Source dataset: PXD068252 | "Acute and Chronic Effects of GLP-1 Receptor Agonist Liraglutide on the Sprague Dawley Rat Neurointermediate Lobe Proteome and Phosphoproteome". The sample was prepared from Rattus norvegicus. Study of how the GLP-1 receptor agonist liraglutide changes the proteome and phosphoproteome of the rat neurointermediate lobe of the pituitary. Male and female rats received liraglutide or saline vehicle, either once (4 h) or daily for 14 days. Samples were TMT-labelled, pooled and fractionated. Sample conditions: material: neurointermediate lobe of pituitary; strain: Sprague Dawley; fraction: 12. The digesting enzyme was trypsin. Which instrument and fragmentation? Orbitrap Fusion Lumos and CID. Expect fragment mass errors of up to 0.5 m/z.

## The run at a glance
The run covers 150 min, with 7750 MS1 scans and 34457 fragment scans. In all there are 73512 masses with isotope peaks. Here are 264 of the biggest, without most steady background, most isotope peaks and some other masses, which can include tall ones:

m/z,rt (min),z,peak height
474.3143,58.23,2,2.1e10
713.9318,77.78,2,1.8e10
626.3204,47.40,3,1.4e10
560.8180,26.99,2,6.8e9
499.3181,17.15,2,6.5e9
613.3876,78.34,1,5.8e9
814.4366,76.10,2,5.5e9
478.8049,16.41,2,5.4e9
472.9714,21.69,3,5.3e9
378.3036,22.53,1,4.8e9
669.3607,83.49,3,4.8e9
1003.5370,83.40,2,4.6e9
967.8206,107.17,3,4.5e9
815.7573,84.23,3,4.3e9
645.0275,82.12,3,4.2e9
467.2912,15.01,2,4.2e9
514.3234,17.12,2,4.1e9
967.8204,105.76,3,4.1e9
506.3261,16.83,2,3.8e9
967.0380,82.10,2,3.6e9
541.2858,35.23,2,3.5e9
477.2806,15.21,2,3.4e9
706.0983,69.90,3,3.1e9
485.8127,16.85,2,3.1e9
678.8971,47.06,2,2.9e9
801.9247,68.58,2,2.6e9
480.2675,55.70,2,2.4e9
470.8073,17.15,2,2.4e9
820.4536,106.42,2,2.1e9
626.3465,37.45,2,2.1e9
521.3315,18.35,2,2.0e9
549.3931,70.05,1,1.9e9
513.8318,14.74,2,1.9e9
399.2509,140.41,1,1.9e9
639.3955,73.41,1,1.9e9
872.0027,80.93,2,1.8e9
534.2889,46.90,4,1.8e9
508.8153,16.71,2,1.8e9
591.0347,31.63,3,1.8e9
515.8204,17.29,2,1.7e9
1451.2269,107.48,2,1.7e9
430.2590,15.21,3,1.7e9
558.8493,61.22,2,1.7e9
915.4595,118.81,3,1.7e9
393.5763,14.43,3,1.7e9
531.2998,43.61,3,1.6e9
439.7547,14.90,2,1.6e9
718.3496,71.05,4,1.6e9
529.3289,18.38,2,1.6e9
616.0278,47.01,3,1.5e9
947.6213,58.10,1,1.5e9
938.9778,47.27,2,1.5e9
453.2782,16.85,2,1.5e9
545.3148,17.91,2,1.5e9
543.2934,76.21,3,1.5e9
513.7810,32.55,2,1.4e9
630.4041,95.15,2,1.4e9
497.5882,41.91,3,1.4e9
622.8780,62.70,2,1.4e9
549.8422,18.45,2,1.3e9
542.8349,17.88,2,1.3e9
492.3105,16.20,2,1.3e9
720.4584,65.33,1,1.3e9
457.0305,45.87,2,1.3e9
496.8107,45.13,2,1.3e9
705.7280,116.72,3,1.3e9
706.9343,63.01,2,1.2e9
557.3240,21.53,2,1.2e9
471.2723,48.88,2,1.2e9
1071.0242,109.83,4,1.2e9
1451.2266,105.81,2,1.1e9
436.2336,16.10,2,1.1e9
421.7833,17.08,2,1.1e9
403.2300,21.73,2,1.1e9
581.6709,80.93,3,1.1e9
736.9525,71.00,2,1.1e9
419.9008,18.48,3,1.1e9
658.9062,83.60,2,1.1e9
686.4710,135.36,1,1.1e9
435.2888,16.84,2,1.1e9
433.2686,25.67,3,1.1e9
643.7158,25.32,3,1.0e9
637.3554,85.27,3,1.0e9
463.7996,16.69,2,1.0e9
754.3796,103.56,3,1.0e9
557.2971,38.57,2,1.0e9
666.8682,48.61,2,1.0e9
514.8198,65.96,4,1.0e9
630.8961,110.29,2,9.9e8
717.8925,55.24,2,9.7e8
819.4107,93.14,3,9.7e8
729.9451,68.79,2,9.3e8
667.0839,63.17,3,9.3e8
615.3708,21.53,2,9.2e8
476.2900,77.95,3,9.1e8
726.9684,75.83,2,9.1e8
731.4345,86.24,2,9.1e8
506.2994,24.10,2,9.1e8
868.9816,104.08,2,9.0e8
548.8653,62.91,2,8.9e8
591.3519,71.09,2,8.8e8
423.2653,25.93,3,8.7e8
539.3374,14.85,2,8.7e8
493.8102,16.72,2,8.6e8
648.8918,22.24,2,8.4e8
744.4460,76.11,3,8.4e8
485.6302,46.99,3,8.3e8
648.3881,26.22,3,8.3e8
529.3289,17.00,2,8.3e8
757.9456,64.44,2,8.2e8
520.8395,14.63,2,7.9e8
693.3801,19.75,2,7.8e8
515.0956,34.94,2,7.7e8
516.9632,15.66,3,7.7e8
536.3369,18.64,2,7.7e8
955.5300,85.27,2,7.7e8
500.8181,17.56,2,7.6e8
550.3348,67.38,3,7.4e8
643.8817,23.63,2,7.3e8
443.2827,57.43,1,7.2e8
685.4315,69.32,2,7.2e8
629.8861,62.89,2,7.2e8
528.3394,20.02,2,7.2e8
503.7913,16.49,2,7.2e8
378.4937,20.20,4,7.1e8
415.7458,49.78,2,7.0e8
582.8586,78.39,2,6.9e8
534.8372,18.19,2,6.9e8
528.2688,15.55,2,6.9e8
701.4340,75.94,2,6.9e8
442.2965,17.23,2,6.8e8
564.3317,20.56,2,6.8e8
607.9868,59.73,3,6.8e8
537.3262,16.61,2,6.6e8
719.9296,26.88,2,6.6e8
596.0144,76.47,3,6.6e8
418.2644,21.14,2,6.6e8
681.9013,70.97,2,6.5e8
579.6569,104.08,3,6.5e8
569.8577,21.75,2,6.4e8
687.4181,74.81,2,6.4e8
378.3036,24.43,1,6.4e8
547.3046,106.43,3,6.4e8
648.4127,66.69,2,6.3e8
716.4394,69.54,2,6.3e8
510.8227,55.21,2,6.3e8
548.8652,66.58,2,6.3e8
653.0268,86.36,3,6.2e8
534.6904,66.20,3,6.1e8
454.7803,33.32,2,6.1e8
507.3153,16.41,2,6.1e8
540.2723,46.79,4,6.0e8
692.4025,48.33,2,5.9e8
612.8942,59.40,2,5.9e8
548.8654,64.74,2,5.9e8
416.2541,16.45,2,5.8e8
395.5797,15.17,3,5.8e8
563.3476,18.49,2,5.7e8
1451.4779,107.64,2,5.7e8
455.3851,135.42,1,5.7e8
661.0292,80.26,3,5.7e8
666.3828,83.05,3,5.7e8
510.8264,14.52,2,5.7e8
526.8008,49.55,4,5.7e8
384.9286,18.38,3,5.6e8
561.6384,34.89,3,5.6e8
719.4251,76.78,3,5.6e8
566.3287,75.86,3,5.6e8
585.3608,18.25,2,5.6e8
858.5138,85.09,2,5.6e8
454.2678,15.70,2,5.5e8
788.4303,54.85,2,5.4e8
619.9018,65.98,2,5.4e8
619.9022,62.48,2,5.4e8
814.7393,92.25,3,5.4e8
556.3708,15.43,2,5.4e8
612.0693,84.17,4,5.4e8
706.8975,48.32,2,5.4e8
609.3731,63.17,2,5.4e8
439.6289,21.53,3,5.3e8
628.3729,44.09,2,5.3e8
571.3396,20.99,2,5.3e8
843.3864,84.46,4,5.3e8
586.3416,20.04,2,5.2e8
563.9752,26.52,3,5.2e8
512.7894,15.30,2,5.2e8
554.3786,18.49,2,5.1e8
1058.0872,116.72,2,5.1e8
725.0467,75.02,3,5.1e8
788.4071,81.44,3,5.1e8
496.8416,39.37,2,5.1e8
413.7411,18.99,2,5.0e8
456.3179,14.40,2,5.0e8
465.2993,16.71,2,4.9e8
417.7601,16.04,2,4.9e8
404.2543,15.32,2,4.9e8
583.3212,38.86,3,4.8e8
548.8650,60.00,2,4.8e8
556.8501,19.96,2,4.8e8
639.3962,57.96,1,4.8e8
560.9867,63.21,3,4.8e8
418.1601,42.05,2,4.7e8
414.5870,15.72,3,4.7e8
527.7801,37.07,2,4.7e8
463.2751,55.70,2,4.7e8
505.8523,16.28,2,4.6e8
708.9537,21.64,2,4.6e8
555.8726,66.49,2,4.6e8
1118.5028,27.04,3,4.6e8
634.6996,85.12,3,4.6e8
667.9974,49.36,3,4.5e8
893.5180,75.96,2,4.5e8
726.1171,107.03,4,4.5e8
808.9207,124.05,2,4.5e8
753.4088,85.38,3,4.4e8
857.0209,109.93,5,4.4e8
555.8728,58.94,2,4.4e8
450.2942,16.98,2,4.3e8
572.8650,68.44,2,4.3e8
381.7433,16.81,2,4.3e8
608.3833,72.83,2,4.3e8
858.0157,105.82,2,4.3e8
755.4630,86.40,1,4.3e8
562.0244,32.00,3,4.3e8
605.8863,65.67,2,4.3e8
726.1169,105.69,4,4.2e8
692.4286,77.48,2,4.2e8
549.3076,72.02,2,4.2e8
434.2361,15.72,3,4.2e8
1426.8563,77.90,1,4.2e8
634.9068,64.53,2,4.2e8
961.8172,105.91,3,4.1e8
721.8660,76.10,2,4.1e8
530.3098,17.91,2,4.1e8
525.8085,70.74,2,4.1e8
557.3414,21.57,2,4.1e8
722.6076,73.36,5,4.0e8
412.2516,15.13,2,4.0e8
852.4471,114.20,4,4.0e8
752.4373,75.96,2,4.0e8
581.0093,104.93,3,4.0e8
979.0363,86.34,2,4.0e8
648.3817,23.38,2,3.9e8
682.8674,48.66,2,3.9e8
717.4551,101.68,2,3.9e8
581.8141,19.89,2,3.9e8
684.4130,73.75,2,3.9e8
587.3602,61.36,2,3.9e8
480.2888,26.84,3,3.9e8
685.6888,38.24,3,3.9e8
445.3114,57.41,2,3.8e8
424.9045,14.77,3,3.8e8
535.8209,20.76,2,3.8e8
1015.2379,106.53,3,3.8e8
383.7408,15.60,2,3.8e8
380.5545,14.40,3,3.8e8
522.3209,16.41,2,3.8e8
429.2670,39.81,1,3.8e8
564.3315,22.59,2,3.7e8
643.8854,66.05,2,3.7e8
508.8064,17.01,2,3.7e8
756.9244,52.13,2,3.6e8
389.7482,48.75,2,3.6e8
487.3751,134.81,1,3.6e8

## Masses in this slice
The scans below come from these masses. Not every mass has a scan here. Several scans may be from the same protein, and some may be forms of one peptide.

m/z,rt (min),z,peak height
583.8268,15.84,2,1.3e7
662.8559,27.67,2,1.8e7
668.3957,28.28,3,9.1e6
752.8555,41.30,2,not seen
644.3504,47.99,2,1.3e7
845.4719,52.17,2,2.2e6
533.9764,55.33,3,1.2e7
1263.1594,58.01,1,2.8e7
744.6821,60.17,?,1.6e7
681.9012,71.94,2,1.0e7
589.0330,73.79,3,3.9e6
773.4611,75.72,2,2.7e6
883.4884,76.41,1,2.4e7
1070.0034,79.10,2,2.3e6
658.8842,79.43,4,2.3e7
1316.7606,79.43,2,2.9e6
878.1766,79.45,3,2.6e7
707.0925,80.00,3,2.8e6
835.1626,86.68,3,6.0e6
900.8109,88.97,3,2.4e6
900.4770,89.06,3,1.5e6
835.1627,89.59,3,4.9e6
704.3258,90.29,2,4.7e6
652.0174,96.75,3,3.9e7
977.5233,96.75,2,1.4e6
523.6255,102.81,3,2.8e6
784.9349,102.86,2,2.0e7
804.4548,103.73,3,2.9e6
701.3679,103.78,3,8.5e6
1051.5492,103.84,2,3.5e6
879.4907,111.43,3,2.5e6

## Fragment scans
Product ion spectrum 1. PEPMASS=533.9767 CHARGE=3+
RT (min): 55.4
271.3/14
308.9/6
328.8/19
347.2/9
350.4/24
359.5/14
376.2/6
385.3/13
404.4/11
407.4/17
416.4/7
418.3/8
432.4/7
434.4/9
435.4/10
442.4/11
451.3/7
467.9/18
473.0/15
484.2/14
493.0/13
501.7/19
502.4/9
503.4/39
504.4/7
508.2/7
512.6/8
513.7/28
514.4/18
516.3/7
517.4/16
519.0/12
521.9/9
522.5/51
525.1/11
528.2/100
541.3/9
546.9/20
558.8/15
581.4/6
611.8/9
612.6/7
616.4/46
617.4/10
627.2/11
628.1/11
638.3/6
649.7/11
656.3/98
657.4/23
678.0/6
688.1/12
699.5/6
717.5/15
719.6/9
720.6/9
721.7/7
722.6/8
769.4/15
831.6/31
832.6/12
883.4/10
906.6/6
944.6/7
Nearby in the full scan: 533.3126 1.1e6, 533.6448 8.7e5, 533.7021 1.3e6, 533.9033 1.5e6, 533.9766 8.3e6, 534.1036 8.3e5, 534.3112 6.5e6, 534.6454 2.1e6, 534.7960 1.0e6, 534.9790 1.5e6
Rank 1: (tmtpro)-VVITNLN(deam)GHTAR
Confidence: very high, 98%
From: Elongator complex protein 2 (Elp2, Q496Z0)
Peak identities:
| m/z | ion |
|---|---|
| 271.3 | y5++ |
| 328.8 | y6++ |
| 347.2 | y3 |
| 385.3 | y7++ |
| 404.4 | b1 |
| 442.4 | y8++ |
| 473.0 | b6++ |
| 493.0 | y9++ |
| 503.4 | b2 |
| 504.4 | b2 isotope |
| 528.2 | precursor-H2O+++ |
| 541.3 | y5 |
| 558.8 | b8++ |
| 616.4 | b3 |
| 617.4 | b3 isotope |
| 638.3 | y6-H2O |
| 656.3 | y6 |
| 657.4 | y6 isotope |
| 678.0 | b10++ |
| 699.5 | b4-H2O |
| 717.5 | b4 |
| 769.4 | y7 |
| 831.6 | b5 |
| 832.6 | b5 isotope |
| 883.4 | y8 |
| 944.6 | b6 |

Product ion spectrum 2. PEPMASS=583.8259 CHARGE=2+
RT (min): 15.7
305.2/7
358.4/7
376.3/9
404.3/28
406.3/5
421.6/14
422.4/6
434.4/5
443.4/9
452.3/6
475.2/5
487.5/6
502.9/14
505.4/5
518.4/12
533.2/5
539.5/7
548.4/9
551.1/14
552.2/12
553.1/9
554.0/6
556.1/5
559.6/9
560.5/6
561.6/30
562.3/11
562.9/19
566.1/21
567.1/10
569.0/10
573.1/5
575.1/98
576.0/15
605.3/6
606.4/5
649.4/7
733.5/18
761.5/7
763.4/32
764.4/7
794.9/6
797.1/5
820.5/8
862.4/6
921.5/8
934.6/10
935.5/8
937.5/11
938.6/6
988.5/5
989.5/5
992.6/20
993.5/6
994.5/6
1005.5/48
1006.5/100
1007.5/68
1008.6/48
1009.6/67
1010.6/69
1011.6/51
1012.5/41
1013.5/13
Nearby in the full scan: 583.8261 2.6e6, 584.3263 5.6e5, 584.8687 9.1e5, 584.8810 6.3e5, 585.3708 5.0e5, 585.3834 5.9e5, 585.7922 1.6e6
Rank 1: (tmtpro)-VNSQSTAR
Confidence: very high, 99%
From: Diacylglycerol kinase theta (Dgkq, D3ZEY4)
Peak identities:
| m/z | ion |
|---|---|
| 376.3 | a1 |
| 404.3 | b1 |
| 434.4 | y4 |
| 518.4 | b2 |
| 562.3 | y5 |
| 575.1 | precursor-H2O++ |
| 605.3 | b3 |
| 649.4 | y6 |
| 733.5 | b4 |
| 763.4 | y7 |
| 764.4 | y7 isotope |
| 820.5 | b5 |
| 921.5 | b6 |
| 992.6 | b7 |
| 993.5 | b7 isotope |

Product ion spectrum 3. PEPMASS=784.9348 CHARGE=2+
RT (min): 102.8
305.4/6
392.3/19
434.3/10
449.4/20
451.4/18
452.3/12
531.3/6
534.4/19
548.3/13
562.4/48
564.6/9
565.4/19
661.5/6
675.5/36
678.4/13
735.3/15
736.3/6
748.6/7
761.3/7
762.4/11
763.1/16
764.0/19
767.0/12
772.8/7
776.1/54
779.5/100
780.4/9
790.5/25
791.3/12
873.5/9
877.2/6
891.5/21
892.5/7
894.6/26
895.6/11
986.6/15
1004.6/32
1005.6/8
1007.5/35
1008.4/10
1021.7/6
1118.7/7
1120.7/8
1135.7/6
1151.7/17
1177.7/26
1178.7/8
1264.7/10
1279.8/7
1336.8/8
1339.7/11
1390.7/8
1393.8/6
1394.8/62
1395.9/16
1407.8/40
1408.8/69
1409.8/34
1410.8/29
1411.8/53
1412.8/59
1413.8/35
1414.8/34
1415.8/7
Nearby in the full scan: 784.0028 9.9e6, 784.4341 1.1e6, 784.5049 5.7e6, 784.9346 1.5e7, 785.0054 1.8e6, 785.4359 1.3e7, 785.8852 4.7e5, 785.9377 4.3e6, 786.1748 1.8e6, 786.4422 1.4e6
Rank 1: (tmtpro)-SGIIDTLFQDR
Confidence: very high, 99%
From: Clusterin (Clu, P05371)
Peak identities:
| m/z | ion |
|---|---|
| 392.3 | b1 |
| 449.4 | b2 |
| 534.4 | a3 |
| 548.3 | y4-NH3 |
| 562.4 | b3 |
| 565.4 | y4 |
| 661.5 | y5-NH3 |
| 675.5 | b4 |
| 678.4 | y5 |
| 761.3 | y6-H2O |
| 762.4 | y6-NH3 |
| 776.1 | precursor-H2O++ |
| 779.5 | y6 |
| 780.4 | y6 isotope |
| 790.5 | b5 |
| 791.3 | b5 isotope |
| 873.5 | b6-H2O |
| 891.5 | b6 |
| 892.5 | b6 isotope |
| 894.6 | y7 |
| 895.6 | y7 isotope |
| 986.6 | b7-H2O |
| 1004.6 | b7 |
| 1005.6 | b7 isotope |
| 1007.5 | y8 |
| 1008.4 | y8 isotope |
| 1120.7 | y9 |
| 1151.7 | b8 |
| 1177.7 | y10 |
| 1178.7 | y10 isotope |
| 1279.8 | b9 |
| 1394.8 | b10 |
| 1395.9 | b10 isotope |

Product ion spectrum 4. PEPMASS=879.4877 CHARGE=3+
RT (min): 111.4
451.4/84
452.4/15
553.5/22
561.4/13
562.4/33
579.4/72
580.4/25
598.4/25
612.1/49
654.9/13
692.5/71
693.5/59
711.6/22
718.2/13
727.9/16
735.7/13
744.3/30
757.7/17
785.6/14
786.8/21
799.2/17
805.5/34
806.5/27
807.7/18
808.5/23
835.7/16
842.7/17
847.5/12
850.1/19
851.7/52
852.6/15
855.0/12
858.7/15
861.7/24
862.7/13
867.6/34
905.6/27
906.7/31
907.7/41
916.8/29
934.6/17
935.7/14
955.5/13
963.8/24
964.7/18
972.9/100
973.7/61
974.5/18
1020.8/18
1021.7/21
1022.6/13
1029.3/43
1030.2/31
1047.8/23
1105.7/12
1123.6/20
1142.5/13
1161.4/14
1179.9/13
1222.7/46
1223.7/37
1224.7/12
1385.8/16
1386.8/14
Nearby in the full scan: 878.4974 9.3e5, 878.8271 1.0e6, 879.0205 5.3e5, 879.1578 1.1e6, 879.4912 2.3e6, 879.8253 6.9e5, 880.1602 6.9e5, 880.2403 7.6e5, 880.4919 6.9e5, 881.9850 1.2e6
Rank 1: (tmtpro)-ETTGIVSMVYTQSEILQK(tmtpro) at M+1
Confidence: high, 85%
From: Vacuolar protein sorting-associated protein 45 (Vps45, O08700)
Peak identities:
| m/z | ion |
|---|---|
| 451.4 | y1 |
| 452.4 | y1 isotope |
| 561.4 | y2-H2O |
| 562.4 | y2-NH3 or b8++ |
| 579.4 | y2 |
| 580.4 | y2 isotope |
| 612.1 | b9++ |
| 692.5 | y3 |
| 744.3 | b11++ |
| 805.5 | y4 |
| 842.7 | b13-H2O++ |
| 851.7 | b13++ |
| 905.6 | b6 |
| 934.6 | y5 |
| 972.9 | b15++ |
| 1021.7 | y6 |
| 1022.6 | y6 isotope |
| 1029.3 | b16++ |
| 1105.7 | b8-H2O |
| 1123.6 | b8 |
| 1222.7 | b9 |
| 1223.7 | b9 isotope |
| 1385.8 | b10 |
| 1386.8 | b10 isotope |

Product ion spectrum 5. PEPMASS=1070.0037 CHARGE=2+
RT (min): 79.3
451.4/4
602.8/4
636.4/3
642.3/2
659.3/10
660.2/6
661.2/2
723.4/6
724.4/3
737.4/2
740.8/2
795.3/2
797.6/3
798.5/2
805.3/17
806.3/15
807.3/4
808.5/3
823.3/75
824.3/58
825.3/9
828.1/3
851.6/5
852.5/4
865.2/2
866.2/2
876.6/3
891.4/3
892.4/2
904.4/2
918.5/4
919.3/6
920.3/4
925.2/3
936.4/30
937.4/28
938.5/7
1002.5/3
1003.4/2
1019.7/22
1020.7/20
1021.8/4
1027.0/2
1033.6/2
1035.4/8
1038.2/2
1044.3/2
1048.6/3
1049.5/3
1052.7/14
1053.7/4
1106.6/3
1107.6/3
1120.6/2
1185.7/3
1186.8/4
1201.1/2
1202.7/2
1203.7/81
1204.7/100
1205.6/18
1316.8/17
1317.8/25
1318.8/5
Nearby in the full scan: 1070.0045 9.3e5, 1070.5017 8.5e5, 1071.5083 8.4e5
Rank 1: no reliable match

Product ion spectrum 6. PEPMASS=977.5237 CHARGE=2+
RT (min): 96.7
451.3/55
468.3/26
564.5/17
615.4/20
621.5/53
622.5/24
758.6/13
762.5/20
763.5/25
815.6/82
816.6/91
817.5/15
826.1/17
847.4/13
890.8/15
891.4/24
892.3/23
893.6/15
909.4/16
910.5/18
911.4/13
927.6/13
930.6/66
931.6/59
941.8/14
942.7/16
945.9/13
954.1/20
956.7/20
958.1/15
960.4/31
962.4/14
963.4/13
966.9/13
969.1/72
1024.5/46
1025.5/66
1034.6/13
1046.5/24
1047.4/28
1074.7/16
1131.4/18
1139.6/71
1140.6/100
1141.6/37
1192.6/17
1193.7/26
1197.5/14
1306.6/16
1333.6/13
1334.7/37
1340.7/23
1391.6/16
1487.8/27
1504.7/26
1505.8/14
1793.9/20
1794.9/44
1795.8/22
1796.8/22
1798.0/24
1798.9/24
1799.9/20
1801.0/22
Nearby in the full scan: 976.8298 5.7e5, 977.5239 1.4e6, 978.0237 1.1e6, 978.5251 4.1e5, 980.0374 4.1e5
Rank 1: (tmtpro)-YFFFDDGHGLK(tmtpro)
Confidence: very high, 99%
From: Signal peptidase complex subunit 3 (Spcs3, Q568Z4)
Peak identities:
| m/z | ion |
|---|---|
| 451.3 | y1 |
| 468.3 | b1 |
| 564.5 | y2 |
| 615.4 | b2 |
| 621.5 | y3 |
| 622.5 | y3 isotope |
| 758.6 | y4 |
| 762.5 | b3 |
| 815.6 | y5 |
| 891.4 | b4-H2O |
| 909.4 | b4 |
| 930.6 | y6 |
| 1024.5 | b5 |
| 1139.6 | b6 |
| 1192.6 | y8 |
| 1333.6 | b8 |

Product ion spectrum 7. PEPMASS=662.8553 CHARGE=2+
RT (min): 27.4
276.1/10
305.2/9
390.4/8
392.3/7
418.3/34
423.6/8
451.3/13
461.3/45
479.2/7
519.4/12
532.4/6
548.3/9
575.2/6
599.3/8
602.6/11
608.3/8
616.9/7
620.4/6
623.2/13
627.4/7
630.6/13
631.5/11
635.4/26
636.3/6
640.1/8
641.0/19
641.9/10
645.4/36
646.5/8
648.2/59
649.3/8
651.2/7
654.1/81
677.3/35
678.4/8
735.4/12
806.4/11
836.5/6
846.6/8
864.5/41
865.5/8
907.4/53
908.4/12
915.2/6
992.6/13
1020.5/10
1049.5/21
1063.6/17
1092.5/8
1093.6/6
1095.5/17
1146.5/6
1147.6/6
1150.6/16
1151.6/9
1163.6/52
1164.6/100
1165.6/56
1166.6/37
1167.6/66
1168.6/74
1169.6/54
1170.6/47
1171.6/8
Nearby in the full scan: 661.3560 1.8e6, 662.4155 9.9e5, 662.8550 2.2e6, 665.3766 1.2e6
Rank 1: (tmtpro)-LTESEQASR
Confidence: very high, 99%
From: Nuclear mitotic apparatus protein 1 (Numa1, F1LW91)
Peak identities:
| m/z | ion |
|---|---|
| 390.4 | a1 |
| 418.3 | b1 |
| 461.3 | y4 |
| 519.4 | b2 |
| 620.4 | a3 |
| 654.1 | precursor-H2O++ |
| 677.3 | y6 |
| 678.4 | y6 isotope |
| 735.4 | b4 |
| 806.4 | y7 |
| 836.5 | a5 |
| 846.6 | b5-H2O |
| 864.5 | b5 |
| 865.5 | b5 isotope |
| 907.4 | y8 |
| 908.4 | y8 isotope |
| 992.6 | b6 |
| 1063.6 | b7 |
| 1150.6 | b8 |
| 1151.6 | b8 isotope |

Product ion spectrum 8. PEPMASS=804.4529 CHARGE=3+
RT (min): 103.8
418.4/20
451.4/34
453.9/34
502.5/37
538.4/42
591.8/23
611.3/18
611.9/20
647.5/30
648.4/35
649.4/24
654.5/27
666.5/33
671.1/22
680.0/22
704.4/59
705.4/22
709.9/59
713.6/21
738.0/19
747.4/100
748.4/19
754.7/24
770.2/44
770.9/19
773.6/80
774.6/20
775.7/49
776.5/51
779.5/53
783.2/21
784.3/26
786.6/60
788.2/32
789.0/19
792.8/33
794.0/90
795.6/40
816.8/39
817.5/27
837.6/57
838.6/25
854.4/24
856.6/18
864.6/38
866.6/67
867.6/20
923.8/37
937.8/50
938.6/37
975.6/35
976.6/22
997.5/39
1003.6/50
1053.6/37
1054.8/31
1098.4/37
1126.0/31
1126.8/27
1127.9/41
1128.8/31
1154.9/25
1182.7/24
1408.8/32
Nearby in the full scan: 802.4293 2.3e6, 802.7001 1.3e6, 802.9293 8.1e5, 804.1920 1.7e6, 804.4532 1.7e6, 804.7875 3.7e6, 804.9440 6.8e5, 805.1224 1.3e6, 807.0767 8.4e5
Rank 1: (tmtpro)-LTQQYN(deam)ELLHSLQSK(tmtpro)
Confidence: high, 95%
From: Clusterin (Clu, P05371)
Peak identities:
| m/z | ion |
|---|---|
| 418.4 | b1 |
| 451.4 | y1 |
| 453.9 | y9+++ |
| 502.5 | y6++ |
| 538.4 | y2 |
| 591.8 | b7++ |
| 647.5 | b3 |
| 648.4 | b8++ |
| 666.5 | y3 |
| 671.1 | y9-H2O++ |
| 680.0 | y9++ |
| 773.6 | b10++ |
| 779.5 | y4 |
| 816.8 | b11++ |
| 866.6 | y5 |
| 867.6 | y5 isotope |
| 937.8 | b13++ |
| 997.5 | y14++ |
| 1003.6 | y6 |
| 1053.6 | b6 |
| 1054.8 | b6 isotope |
| 1182.7 | b7 |
| 1408.8 | b9 |

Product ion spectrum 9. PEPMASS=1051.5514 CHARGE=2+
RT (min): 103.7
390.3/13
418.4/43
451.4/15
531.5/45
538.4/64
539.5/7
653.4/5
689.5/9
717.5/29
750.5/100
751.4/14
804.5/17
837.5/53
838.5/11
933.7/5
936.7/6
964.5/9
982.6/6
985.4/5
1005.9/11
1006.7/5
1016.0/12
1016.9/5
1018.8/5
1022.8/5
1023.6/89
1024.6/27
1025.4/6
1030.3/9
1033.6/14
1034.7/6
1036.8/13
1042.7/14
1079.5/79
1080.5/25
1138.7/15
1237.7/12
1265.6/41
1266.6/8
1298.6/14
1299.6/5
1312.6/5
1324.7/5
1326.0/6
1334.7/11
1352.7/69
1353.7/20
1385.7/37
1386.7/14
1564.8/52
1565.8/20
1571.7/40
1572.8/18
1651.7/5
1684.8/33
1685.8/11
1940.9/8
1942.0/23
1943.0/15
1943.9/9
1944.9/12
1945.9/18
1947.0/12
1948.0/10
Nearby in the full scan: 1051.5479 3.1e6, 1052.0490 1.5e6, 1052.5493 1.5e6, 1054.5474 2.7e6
Rank 1: (tmtpro)-IIWSC(cam)DWSPDSK(tmtpro)
Confidence: very high, 99%
From: Elongator complex protein 2 (Elp2, Q496Z0)
Peak identities:
| m/z | ion |
|---|---|
| 390.3 | a1 |
| 418.4 | b1 |
| 451.4 | y1 |
| 531.5 | b2 |
| 538.4 | y2 |
| 539.5 | y2 isotope |
| 653.4 | y3 |
| 689.5 | a3 |
| 717.5 | b3 |
| 750.5 | y4 |
| 751.4 | y4 isotope |
| 804.5 | b4 |
| 837.5 | y5 |
| 838.5 | y5 isotope |
| 936.7 | a5 |
| 964.5 | b5 |
| 1023.6 | y6 |
| 1024.6 | y6 isotope |
| 1042.7 | precursor-H2O++ |
| 1079.5 | b6 |
| 1080.5 | b6 isotope |
| 1138.7 | y7 |
| 1237.7 | a7 |
| 1265.6 | b7 |
| 1266.6 | b7 isotope |
| 1298.6 | y8 |
| 1299.6 | y8 isotope |
| 1324.7 | a8 |
| 1334.7 | b8-H2O |
| 1352.7 | b8 |
| 1353.7 | b8 isotope |
| 1385.7 | y9 |
| 1386.7 | y9 isotope |
| 1564.8 | b10 |
| 1565.8 | b10 isotope |
| 1571.7 | y10 |
| 1572.8 | y10 isotope |
| 1651.7 | b11 |
| 1684.8 | y11 |
| 1685.8 | y11 isotope |

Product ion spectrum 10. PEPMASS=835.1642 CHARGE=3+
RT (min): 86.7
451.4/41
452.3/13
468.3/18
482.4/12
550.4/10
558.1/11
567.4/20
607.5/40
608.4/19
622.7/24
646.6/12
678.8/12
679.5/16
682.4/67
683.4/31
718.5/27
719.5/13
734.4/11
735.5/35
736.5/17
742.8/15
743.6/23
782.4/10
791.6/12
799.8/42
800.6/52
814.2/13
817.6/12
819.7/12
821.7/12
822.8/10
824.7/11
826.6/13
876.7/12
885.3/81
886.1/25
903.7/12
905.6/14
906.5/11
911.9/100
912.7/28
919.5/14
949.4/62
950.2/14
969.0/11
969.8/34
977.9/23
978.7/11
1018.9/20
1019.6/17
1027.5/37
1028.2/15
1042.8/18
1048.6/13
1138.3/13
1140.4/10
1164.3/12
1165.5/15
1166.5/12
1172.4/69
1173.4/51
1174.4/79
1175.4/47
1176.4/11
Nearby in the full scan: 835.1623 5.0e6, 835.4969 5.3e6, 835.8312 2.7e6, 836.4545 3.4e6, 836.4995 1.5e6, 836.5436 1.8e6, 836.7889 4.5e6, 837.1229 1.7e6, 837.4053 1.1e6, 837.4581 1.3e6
Rank 1: (tmtpro)-YVN(deam)K(tmtpro)EIQNAVQGVK(tmtpro)
Confidence: very high, 99%
From: Clusterin (Clu, P05371)
Peak identities:
| m/z | ion |
|---|---|
| 451.4 | y1 |
| 452.3 | y1 isotope |
| 468.3 | b1 |
| 550.4 | y2 |
| 558.1 | b4++ |
| 567.4 | b2 |
| 607.5 | y3 |
| 608.4 | y3 isotope |
| 682.4 | b3 |
| 683.4 | b3 isotope |
| 718.5 | y4-NH3 |
| 719.5 | y4-NH3 isotope |
| 735.5 | y4 |
| 736.5 | y4 isotope |
| 799.8 | b8++ |
| 826.6 | b9-H2O++ |
| 885.3 | b10++ |
| 905.6 | y6 |
| 911.9 | y11++ |
| 949.4 | b11++ |
| 977.9 | b12++ |
| 1018.9 | y13++ |
| 1019.6 | y7 |
| 1027.5 | b13++ |

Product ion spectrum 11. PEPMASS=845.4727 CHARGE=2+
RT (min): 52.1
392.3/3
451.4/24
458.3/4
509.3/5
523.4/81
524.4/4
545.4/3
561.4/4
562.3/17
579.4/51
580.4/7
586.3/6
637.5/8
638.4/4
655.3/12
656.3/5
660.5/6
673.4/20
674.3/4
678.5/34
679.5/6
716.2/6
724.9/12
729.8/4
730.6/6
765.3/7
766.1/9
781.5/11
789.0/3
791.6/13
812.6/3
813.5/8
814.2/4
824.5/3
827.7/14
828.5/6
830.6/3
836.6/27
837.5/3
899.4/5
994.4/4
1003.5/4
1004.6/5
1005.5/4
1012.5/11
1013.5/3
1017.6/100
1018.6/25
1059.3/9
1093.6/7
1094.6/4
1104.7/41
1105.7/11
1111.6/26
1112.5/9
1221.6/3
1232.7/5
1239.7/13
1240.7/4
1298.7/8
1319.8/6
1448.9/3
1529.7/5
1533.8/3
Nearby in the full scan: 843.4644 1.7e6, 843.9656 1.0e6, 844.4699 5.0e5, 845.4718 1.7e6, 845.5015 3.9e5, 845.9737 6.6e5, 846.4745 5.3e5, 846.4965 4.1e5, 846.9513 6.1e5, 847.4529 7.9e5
Rank 1: LQESQSPELVQK(tmtpro)
Confidence: very high, 99%
From: Protein OS-9 (Os9, Q5RKH6)
Peak identities:
| m/z | ion |
|---|---|
| 451.4 | y1 |
| 458.3 | b4 |
| 509.3 | y6++ |
| 561.4 | y2-H2O |
| 562.3 | y2-NH3 |
| 579.4 | y2 |
| 580.4 | y2 isotope |
| 586.3 | b5 |
| 655.3 | b6-H2O |
| 673.4 | b6 |
| 674.3 | b6 isotope |
| 678.5 | y3 |
| 679.5 | y3 isotope |
| 724.9 | y10++ |
| 789.0 | y11++ |
| 791.6 | y4 |
| 836.6 | precursor-H2O++ |
| 899.4 | b8 |
| 994.4 | b9-H2O |
| 1012.5 | b9 |
| 1013.5 | b9 isotope |
| 1017.6 | y6 |
| 1018.6 | y6 isotope |
| 1093.6 | b10-H2O |
| 1104.7 | y7 |
| 1105.7 | y7 isotope |
| 1111.6 | b10 |
| 1112.5 | b10 isotope |
| 1221.6 | b11-H2O |
| 1232.7 | y8 |
| 1239.7 | b11 |
| 1240.7 | b11 isotope |
| 1319.8 | y9 |
| 1448.9 | y10 |

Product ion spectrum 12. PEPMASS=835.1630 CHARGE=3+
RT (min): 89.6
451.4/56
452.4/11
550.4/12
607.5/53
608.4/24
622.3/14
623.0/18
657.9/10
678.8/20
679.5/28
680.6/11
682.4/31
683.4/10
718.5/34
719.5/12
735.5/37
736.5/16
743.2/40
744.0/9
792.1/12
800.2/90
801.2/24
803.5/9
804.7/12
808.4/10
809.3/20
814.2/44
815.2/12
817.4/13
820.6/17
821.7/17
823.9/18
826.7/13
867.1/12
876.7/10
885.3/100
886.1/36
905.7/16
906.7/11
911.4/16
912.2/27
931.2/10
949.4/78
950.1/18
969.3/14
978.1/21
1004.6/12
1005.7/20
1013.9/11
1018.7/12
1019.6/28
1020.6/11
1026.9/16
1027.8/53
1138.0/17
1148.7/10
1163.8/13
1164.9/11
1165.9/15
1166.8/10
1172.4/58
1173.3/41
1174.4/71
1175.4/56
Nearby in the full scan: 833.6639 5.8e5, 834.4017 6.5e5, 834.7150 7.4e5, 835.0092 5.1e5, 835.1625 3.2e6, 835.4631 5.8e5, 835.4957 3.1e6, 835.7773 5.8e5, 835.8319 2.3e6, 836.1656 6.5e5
Same precursor as scan 10, but 3 min later. The peaks in common include that scan's b10++, b11++, y1, y2, y3, y4, y6 and y7.
Rank 1: (tmtpro)-YVN(deam)K(tmtpro)EIQNAVQGVK(tmtpro)
Confidence: high, 95%
From: Clusterin (Clu, P05371)
Peak identities:
| m/z | ion |
|---|---|
| 451.4 | y1 |
| 452.4 | y1 isotope |
| 550.4 | y2 |
| 607.5 | y3 |
| 608.4 | y3 isotope |
| 682.4 | b3 |
| 683.4 | b3 isotope |
| 718.5 | y4-NH3 |
| 719.5 | y4-NH3 isotope |
| 735.5 | y4 |
| 736.5 | y4 isotope |
| 743.2 | b7++ |
| 800.2 | b8++ |
| 826.7 | b9-H2O++ |
| 885.3 | b10++ |
| 905.7 | y6 |
| 906.7 | y6 isotope |
| 949.4 | b11++ |
| 1019.6 | y7 |
| 1020.6 | y7 isotope |

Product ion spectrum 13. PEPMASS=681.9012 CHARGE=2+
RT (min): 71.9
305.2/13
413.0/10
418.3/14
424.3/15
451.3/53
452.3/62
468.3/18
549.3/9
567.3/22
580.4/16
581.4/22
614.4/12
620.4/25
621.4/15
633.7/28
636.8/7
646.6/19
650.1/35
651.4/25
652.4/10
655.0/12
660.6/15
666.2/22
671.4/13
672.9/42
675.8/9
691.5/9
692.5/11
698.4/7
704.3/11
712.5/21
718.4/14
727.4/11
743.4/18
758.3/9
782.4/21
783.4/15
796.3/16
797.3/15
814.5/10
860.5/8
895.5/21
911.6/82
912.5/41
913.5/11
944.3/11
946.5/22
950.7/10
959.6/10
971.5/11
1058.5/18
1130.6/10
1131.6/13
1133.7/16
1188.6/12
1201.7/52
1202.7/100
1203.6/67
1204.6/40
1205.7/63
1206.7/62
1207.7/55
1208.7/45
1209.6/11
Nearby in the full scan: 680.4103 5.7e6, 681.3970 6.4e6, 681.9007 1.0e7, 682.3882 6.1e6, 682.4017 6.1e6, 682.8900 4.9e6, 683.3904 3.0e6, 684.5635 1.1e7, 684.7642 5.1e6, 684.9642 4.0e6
Rank 1: no peptide assigned

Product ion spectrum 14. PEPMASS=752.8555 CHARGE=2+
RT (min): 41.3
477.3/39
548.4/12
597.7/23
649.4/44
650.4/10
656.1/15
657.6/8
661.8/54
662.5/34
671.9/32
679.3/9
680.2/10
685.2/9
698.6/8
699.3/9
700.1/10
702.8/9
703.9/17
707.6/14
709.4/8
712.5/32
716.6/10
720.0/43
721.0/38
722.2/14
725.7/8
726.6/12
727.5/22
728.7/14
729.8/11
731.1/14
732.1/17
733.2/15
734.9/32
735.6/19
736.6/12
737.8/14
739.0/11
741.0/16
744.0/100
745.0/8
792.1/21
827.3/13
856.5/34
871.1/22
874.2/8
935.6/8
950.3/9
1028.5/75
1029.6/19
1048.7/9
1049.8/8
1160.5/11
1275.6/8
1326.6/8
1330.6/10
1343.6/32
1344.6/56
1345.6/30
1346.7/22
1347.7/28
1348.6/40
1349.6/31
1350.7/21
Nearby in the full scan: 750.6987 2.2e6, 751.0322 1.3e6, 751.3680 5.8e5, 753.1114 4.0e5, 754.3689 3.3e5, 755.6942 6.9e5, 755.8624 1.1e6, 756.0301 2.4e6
Rank 1: (tmtpro)-GDSYESGC(cam)LGR
Confidence: very high, 99%
From: Transmembrane protein 50B, isoform CRA_b (Tmem50b, A6JLG5)
Peak identities:
| m/z | ion |
|---|---|
| 477.3 | b2 |
| 649.4 | y6 |
| 650.4 | y6 isotope |
| 699.3 | a4 |
| 709.4 | b4-H2O |
| 727.5 | b4 |
| 744.0 | precursor-H2O++ |
| 856.5 | b5 |
| 1028.5 | y9 |
| 1029.6 | y9 isotope |
| 1160.5 | b8 |
| 1330.6 | b10 |

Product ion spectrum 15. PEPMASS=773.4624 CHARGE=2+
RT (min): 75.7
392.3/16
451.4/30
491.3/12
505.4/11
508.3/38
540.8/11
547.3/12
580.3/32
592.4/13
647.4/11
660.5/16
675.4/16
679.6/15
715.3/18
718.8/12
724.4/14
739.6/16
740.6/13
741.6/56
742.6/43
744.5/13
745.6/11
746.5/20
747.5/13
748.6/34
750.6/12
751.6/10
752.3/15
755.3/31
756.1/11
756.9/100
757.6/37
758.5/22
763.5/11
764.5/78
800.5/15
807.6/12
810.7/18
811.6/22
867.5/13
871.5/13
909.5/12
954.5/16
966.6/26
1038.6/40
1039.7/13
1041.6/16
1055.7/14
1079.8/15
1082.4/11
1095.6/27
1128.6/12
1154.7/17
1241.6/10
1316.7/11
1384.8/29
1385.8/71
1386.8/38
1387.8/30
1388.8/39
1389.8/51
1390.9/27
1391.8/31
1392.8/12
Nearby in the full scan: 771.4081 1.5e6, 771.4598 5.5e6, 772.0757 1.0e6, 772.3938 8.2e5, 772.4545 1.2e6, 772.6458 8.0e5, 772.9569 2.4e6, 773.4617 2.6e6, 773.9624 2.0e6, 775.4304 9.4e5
Rank 1: (tmtpro)-SIGLAYEGK(tmtpro)
Confidence: very high, 99%
From: Follistatin (Fst, P21674)
Peak identities:
| m/z | ion |
|---|---|
| 392.3 | b1 |
| 451.4 | y1 |
| 491.3 | y2-NH3 |
| 505.4 | b2 |
| 508.3 | y2 |
| 647.4 | a4 |
| 675.4 | b4 |
| 746.5 | b5 |
| 747.5 | b5 isotope |
| 764.5 | precursor-H2O++ |
| 800.5 | y4 |
| 871.5 | y5 |
| 909.5 | b6 |
| 966.6 | y6-H2O |
| 1038.6 | b7 |
| 1039.7 | b7 isotope |
| 1041.6 | y7 |
| 1095.6 | b8 |
| 1154.7 | y8 |

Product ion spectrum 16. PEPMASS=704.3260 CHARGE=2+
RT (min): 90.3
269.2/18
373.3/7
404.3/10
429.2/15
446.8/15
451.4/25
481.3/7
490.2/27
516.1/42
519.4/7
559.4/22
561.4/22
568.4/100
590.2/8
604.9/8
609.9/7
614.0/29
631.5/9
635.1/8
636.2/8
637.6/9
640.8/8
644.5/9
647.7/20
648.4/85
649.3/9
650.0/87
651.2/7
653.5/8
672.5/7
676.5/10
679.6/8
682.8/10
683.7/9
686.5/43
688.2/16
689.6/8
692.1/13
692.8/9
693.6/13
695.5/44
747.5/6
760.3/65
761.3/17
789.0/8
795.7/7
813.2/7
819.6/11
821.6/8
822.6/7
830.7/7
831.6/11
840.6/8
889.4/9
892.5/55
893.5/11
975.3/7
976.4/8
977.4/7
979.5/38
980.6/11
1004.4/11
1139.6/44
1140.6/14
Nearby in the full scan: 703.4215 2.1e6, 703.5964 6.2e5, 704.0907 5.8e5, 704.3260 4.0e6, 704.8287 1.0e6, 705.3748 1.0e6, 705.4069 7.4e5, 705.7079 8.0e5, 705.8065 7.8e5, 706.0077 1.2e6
Rank 1: (tmtpro)-VDEPFSC(cam)SY
Confidence: very high, 99%
From: Protein OS-9 (Os9, Q5RKH6)
Peak identities:
| m/z | ion |
|---|---|
| 269.2 | y2 |
| 404.3 | b1 |
| 429.2 | y3 |
| 516.1 | y4 |
| 519.4 | b2 |
| 648.4 | b3 |
| 649.3 | b3 isotope |
| 695.5 | precursor-H2O++ |
| 760.3 | y6 |
| 761.3 | y6 isotope |
| 889.4 | y7 |
| 892.5 | b5 |
| 893.5 | b5 isotope |
| 979.5 | b6 |
| 980.6 | b6 isotope |
| 1004.4 | y8 |
| 1139.6 | b7 |
| 1140.6 | b7 isotope |

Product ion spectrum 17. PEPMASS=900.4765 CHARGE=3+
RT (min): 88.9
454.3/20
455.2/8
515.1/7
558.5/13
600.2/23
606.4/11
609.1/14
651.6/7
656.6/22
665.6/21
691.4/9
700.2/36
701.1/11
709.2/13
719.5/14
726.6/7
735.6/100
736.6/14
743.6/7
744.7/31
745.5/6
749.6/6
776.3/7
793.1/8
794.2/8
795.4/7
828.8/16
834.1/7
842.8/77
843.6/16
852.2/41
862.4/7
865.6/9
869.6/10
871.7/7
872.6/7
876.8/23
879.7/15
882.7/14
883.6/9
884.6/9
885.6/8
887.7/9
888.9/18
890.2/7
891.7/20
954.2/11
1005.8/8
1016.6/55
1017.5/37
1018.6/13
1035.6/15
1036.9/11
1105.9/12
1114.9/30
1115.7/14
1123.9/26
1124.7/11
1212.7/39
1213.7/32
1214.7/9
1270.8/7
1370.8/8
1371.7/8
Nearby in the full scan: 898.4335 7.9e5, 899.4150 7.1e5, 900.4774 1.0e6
Rank 1: (tmtpro)-NPLFDHSTLSAPVPGPHSSPPLQ
Confidence: very high, 99%
From: Neural proliferation differentiation and control protein 1 (Npdc1, A0A8I6AS12)
Peak identities:
| m/z | ion |
|---|---|
| 454.3 | y4 |
| 455.2 | y4 isotope |
| 515.1 | b6++ |
| 558.5 | y11++ or b7++ |
| 609.1 | b8++ |
| 665.6 | b9++ |
| 691.4 | y20+++ or b17+++ |
| 709.2 | b10++ |
| 735.6 | b11-H2O++ |
| 744.7 | b11++ |
| 749.6 | b19+++ |
| 793.1 | y16++ or b12++ |
| 842.8 | b13++ |
| 852.2 | b22+++ |
| 862.4 | y8 |
| 1016.6 | y10 |
| 1017.5 | y10 isotope |
| 1123.9 | b19++ |
| 1212.7 | y12 |
| 1213.7 | y12 isotope |
| 1370.8 | y14 |
| 1371.7 | y14 isotope |

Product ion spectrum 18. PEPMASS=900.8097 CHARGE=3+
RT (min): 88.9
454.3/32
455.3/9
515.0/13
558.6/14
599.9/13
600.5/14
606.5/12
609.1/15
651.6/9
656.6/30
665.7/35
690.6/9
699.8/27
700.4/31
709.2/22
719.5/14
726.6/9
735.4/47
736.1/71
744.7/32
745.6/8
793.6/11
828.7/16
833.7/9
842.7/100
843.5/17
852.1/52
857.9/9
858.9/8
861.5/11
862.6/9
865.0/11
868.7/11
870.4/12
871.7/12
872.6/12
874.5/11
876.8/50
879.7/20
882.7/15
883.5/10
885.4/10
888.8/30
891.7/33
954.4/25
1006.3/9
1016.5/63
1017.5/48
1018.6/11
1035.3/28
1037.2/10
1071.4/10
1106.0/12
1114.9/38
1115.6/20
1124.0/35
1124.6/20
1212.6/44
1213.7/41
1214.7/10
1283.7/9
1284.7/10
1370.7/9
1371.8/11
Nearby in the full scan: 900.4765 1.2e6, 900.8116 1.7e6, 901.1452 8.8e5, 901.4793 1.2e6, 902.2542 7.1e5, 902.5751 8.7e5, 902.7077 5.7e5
Rank 1: (tmtpro)-NPLFDHSTLSAPVPGPHSSPPLQ at M+1
Confidence: moderate, 80%
Runners-up: (tmtpro)-N(deam)PLFDHSTLSAPVPGPHSSPPLQ (very low, 10%)
Either deamidation, or the instrument picked a heavier isotope.
From: Neural proliferation differentiation and control protein 1 (Npdc1, A0A8I6AS12)
Peak identities for the leading candidate:
| m/z | ion |
|---|---|
| 454.3 | y4 |
| 455.3 | y4 isotope |
| 515.0 | b6++ |
| 558.6 | y11++ or b7++ |
| 609.1 | b8++ |
| 665.7 | b9++ |
| 709.2 | b10++ |
| 735.4 | b11-H2O++ |
| 744.7 | b11++ |
| 842.7 | b13++ |
| 852.1 | b22+++ |
| 874.5 | b5-NH3 |
| 1016.5 | y10 |
| 1017.5 | y10 isotope |
| 1115.6 | y11 or b7 |
| 1124.0 | b19++ |
| 1212.6 | y12 |
| 1213.7 | y12 isotope |
| 1283.7 | y13 |
| 1370.7 | y14 |

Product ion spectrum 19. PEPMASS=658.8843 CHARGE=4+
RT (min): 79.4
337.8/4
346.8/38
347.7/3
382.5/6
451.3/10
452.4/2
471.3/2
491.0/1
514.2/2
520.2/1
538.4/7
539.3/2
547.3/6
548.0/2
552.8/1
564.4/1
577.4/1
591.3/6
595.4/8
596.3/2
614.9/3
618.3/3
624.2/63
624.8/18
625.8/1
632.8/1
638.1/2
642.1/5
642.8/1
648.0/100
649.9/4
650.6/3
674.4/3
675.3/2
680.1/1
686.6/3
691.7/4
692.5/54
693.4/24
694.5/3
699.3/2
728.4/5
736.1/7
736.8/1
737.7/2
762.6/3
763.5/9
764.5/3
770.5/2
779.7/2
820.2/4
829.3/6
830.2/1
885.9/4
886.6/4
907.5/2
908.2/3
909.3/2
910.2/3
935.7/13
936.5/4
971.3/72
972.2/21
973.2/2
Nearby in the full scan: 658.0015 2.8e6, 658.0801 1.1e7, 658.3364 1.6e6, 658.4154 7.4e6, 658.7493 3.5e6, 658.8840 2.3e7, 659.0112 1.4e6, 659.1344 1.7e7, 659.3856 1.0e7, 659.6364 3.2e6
Rank 1: (tmtpro)-K(tmtpro)TEQFEVSVNVAPGSK(tmtpro)
Confidence: very high, 99%
From: Inter alpha-trypsin inhibitor, heavy chain 4 (Itih4, F7EYF5)
Peak identities:
| m/z | ion |
|---|---|
| 346.8 | y4++ |
| 451.3 | y1 |
| 452.4 | y1 isotope |
| 595.4 | y3 |
| 596.3 | y3 isotope |
| 674.4 | y4-H2O |
| 692.5 | y4 |
| 693.4 | y4 isotope |
| 763.5 | y5 |
| 764.5 | y5 isotope |
| 935.7 | b11++ |
| 971.3 | b12++ |

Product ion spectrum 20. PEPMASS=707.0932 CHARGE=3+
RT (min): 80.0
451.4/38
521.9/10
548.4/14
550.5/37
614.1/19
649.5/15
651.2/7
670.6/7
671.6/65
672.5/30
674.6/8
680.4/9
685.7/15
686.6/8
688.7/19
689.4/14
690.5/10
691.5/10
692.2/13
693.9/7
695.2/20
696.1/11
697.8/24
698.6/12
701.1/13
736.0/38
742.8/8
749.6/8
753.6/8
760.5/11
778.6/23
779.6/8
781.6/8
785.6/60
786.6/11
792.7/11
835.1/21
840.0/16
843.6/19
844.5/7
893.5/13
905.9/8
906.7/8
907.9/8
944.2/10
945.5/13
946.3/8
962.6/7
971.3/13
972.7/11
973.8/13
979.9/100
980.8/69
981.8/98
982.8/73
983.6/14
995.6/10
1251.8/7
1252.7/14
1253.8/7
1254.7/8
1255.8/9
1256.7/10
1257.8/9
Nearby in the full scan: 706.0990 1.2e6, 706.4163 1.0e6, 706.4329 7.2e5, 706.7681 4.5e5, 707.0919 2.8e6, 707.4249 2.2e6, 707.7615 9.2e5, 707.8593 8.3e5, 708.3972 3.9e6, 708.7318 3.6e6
Rank 1: (tmtpro)-GTK(tmtpro)SLMDEVVK(tmtpro)
Confidence: very high, 98%
From: Phosphoglycerate kinase 1 (Pgk1, P16617)
Peak identities:
| m/z | ion |
|---|---|
| 451.4 | y1 |
| 548.4 | b5++ |
| 550.5 | y2 |
| 614.1 | b6++ |
| 649.5 | y3 |
| 671.6 | b7++ |
| 701.1 | precursor-H2O+++ |
| 736.0 | b8++ |
| 760.5 | y4-H2O |
| 778.6 | y4 |
| 779.6 | y4 isotope |
| 785.6 | b9++ |
| 835.1 | b10++ |
| 893.5 | y5 |

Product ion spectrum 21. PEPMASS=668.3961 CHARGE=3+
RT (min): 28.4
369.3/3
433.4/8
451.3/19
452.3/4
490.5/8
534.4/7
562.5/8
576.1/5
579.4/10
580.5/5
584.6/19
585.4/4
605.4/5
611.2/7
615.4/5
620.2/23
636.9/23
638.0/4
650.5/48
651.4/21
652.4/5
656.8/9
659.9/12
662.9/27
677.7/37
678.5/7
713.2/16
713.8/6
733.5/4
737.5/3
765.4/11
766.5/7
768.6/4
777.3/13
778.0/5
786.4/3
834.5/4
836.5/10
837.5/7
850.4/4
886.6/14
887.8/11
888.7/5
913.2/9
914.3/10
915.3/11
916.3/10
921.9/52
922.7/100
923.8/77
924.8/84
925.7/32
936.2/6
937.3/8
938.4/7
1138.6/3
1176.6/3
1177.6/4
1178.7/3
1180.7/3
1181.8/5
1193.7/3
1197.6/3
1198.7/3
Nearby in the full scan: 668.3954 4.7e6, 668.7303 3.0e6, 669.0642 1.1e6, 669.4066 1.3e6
Rank 1: (tmtpro)-K(tmtpro)QNSTADAQK(tmtpro)
Confidence: very high, 99%
From: Nuclear mitotic apparatus protein 1 (Numa1, F1LW91)
Peak identities:
| m/z | ion |
|---|---|
| 369.3 | b1++ |
| 451.3 | y1 |
| 452.3 | y1 isotope |
| 490.5 | b3++ |
| 579.4 | y2 |
| 580.5 | y2 isotope |
| 584.6 | b5++ |
| 620.2 | b6++ |
| 650.5 | y3 |
| 651.4 | y3 isotope |
| 677.7 | b7++ |
| 713.2 | b8++ |
| 737.5 | b1 |
| 765.4 | y4 |
| 766.5 | y4 isotope |
| 777.3 | b9++ |
| 836.5 | y5 |
| 837.5 | y5 isotope |
| 1138.6 | y8 |

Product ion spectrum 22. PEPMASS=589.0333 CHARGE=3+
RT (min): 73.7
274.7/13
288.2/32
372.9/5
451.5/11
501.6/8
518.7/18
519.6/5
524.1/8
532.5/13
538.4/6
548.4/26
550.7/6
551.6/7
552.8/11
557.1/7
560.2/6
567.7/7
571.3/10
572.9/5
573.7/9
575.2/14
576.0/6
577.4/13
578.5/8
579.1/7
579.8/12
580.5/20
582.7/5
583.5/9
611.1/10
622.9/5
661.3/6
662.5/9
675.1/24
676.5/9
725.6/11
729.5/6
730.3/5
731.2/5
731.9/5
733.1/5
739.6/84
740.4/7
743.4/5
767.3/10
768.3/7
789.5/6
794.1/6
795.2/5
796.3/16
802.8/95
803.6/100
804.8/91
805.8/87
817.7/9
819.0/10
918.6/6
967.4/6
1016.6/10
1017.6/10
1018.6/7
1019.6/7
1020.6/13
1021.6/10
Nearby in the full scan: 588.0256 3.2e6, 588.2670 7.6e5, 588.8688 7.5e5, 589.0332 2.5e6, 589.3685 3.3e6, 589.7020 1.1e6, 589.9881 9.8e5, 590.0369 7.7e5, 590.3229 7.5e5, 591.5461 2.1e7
Rank 1: (tmtpro)-GK(tmtpro)LELAQELR
Confidence: high, 95%
From: Cullin-7 (Cul7, D3ZEF4)
Peak identities:
| m/z | ion |
|---|---|
| 288.2 | y2 |
| 518.7 | b4++ |
| 575.2 | b5++ |
| 611.1 | b6++ |
| 675.1 | b7++ |
| 729.5 | y6 |
| 739.6 | b8++ |
| 796.3 | b9++ |

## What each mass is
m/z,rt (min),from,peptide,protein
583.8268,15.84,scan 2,(tmtpro)-VNSQSTAR,Dgkq
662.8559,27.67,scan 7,(tmtpro)-LTESEQASR,Numa1
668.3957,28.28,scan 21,(tmtpro)-K(tmtpro)QNSTADAQK(tmtpro),Numa1
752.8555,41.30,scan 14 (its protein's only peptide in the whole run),(tmtpro)-GDSYESGC(cam)LGR,Tmem50b (rests on one peptide)
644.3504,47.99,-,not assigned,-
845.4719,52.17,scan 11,LQESQSPELVQK(tmtpro),Os9
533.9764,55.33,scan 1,(tmtpro)-VVITNLN(deam)GHTAR,Elp2
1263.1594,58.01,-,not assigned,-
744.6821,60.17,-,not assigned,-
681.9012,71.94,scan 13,not assigned,-
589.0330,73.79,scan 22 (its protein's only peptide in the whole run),(tmtpro)-GK(tmtpro)LELAQELR,Cul7 (rests on one peptide)
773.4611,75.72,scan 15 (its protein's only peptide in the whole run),(tmtpro)-SIGLAYEGK(tmtpro),Fst (rests on one peptide)
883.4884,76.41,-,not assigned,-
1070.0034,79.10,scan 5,not assigned,-
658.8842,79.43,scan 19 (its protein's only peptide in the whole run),(tmtpro)-K(tmtpro)TEQFEVSVNVAPGSK(tmtpro),Itih4 (rests on one peptide)
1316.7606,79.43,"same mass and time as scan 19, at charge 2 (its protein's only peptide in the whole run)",(tmtpro)-K(tmtpro)TEQFEVSVNVAPGSK(tmtpro),Itih4 (rests on one peptide)
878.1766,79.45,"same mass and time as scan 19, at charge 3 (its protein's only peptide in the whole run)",(tmtpro)-K(tmtpro)TEQFEVSVNVAPGSK(tmtpro),Itih4 (rests on one peptide)
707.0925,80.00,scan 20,(tmtpro)-GTK(tmtpro)SLMDEVVK(tmtpro),Pgk1
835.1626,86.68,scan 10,(tmtpro)-YVN(deam)K(tmtpro)EIQNAVQGVK(tmtpro),Clu
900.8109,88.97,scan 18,(tmtpro)-NPLFDHSTLSAPVPGPHSSPPLQ at M+1 (uncertain),Npdc1
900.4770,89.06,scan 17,(tmtpro)-NPLFDHSTLSAPVPGPHSSPPLQ,Npdc1
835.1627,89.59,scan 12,(tmtpro)-YVN(deam)K(tmtpro)EIQNAVQGVK(tmtpro),Clu
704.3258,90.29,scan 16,(tmtpro)-VDEPFSC(cam)SY,Os9
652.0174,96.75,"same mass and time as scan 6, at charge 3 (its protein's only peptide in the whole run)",(tmtpro)-YFFFDDGHGLK(tmtpro),Spcs3 (rests on one peptide)
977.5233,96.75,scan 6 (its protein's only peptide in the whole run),(tmtpro)-YFFFDDGHGLK(tmtpro),Spcs3 (rests on one peptide)
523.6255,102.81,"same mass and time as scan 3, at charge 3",(tmtpro)-SGIIDTLFQDR,Clu
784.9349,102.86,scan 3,(tmtpro)-SGIIDTLFQDR,Clu
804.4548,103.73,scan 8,(tmtpro)-LTQQYN(deam)ELLHSLQSK(tmtpro),Clu
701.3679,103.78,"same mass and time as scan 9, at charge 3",(tmtpro)-IIWSC(cam)DWSPDSK(tmtpro),Elp2
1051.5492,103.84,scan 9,(tmtpro)-IIWSC(cam)DWSPDSK(tmtpro),Elp2
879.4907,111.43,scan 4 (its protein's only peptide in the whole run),(tmtpro)-ETTGIVSMVYTQSEILQK(tmtpro) at M+1,Vps45 (rests on one peptide)

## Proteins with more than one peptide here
- Scans 1 and 9: 2 peptides of Elongator complex protein 2 (Elp2, Q496Z0). These scans cover residues 49-60 and 669-680 of its 821 residues.
- Scans 3, 8, 10 and 12: 3 peptides of Clusterin (Clu, P05371). These scans cover residues 40-53, 183-193 and 336-350 of its 447 residues.
- Scans 7 and 21: 2 peptides of Nuclear mitotic apparatus protein 1 (Numa1, F1LW91). These scans cover residues 1552-1560 and 2018-2027 of its 2106 residues.
- Scans 11 and 16: 2 peptides of Protein OS-9 (Os9, Q5RKH6). These scans cover residues 210-218 and 503-514 of its 666 residues.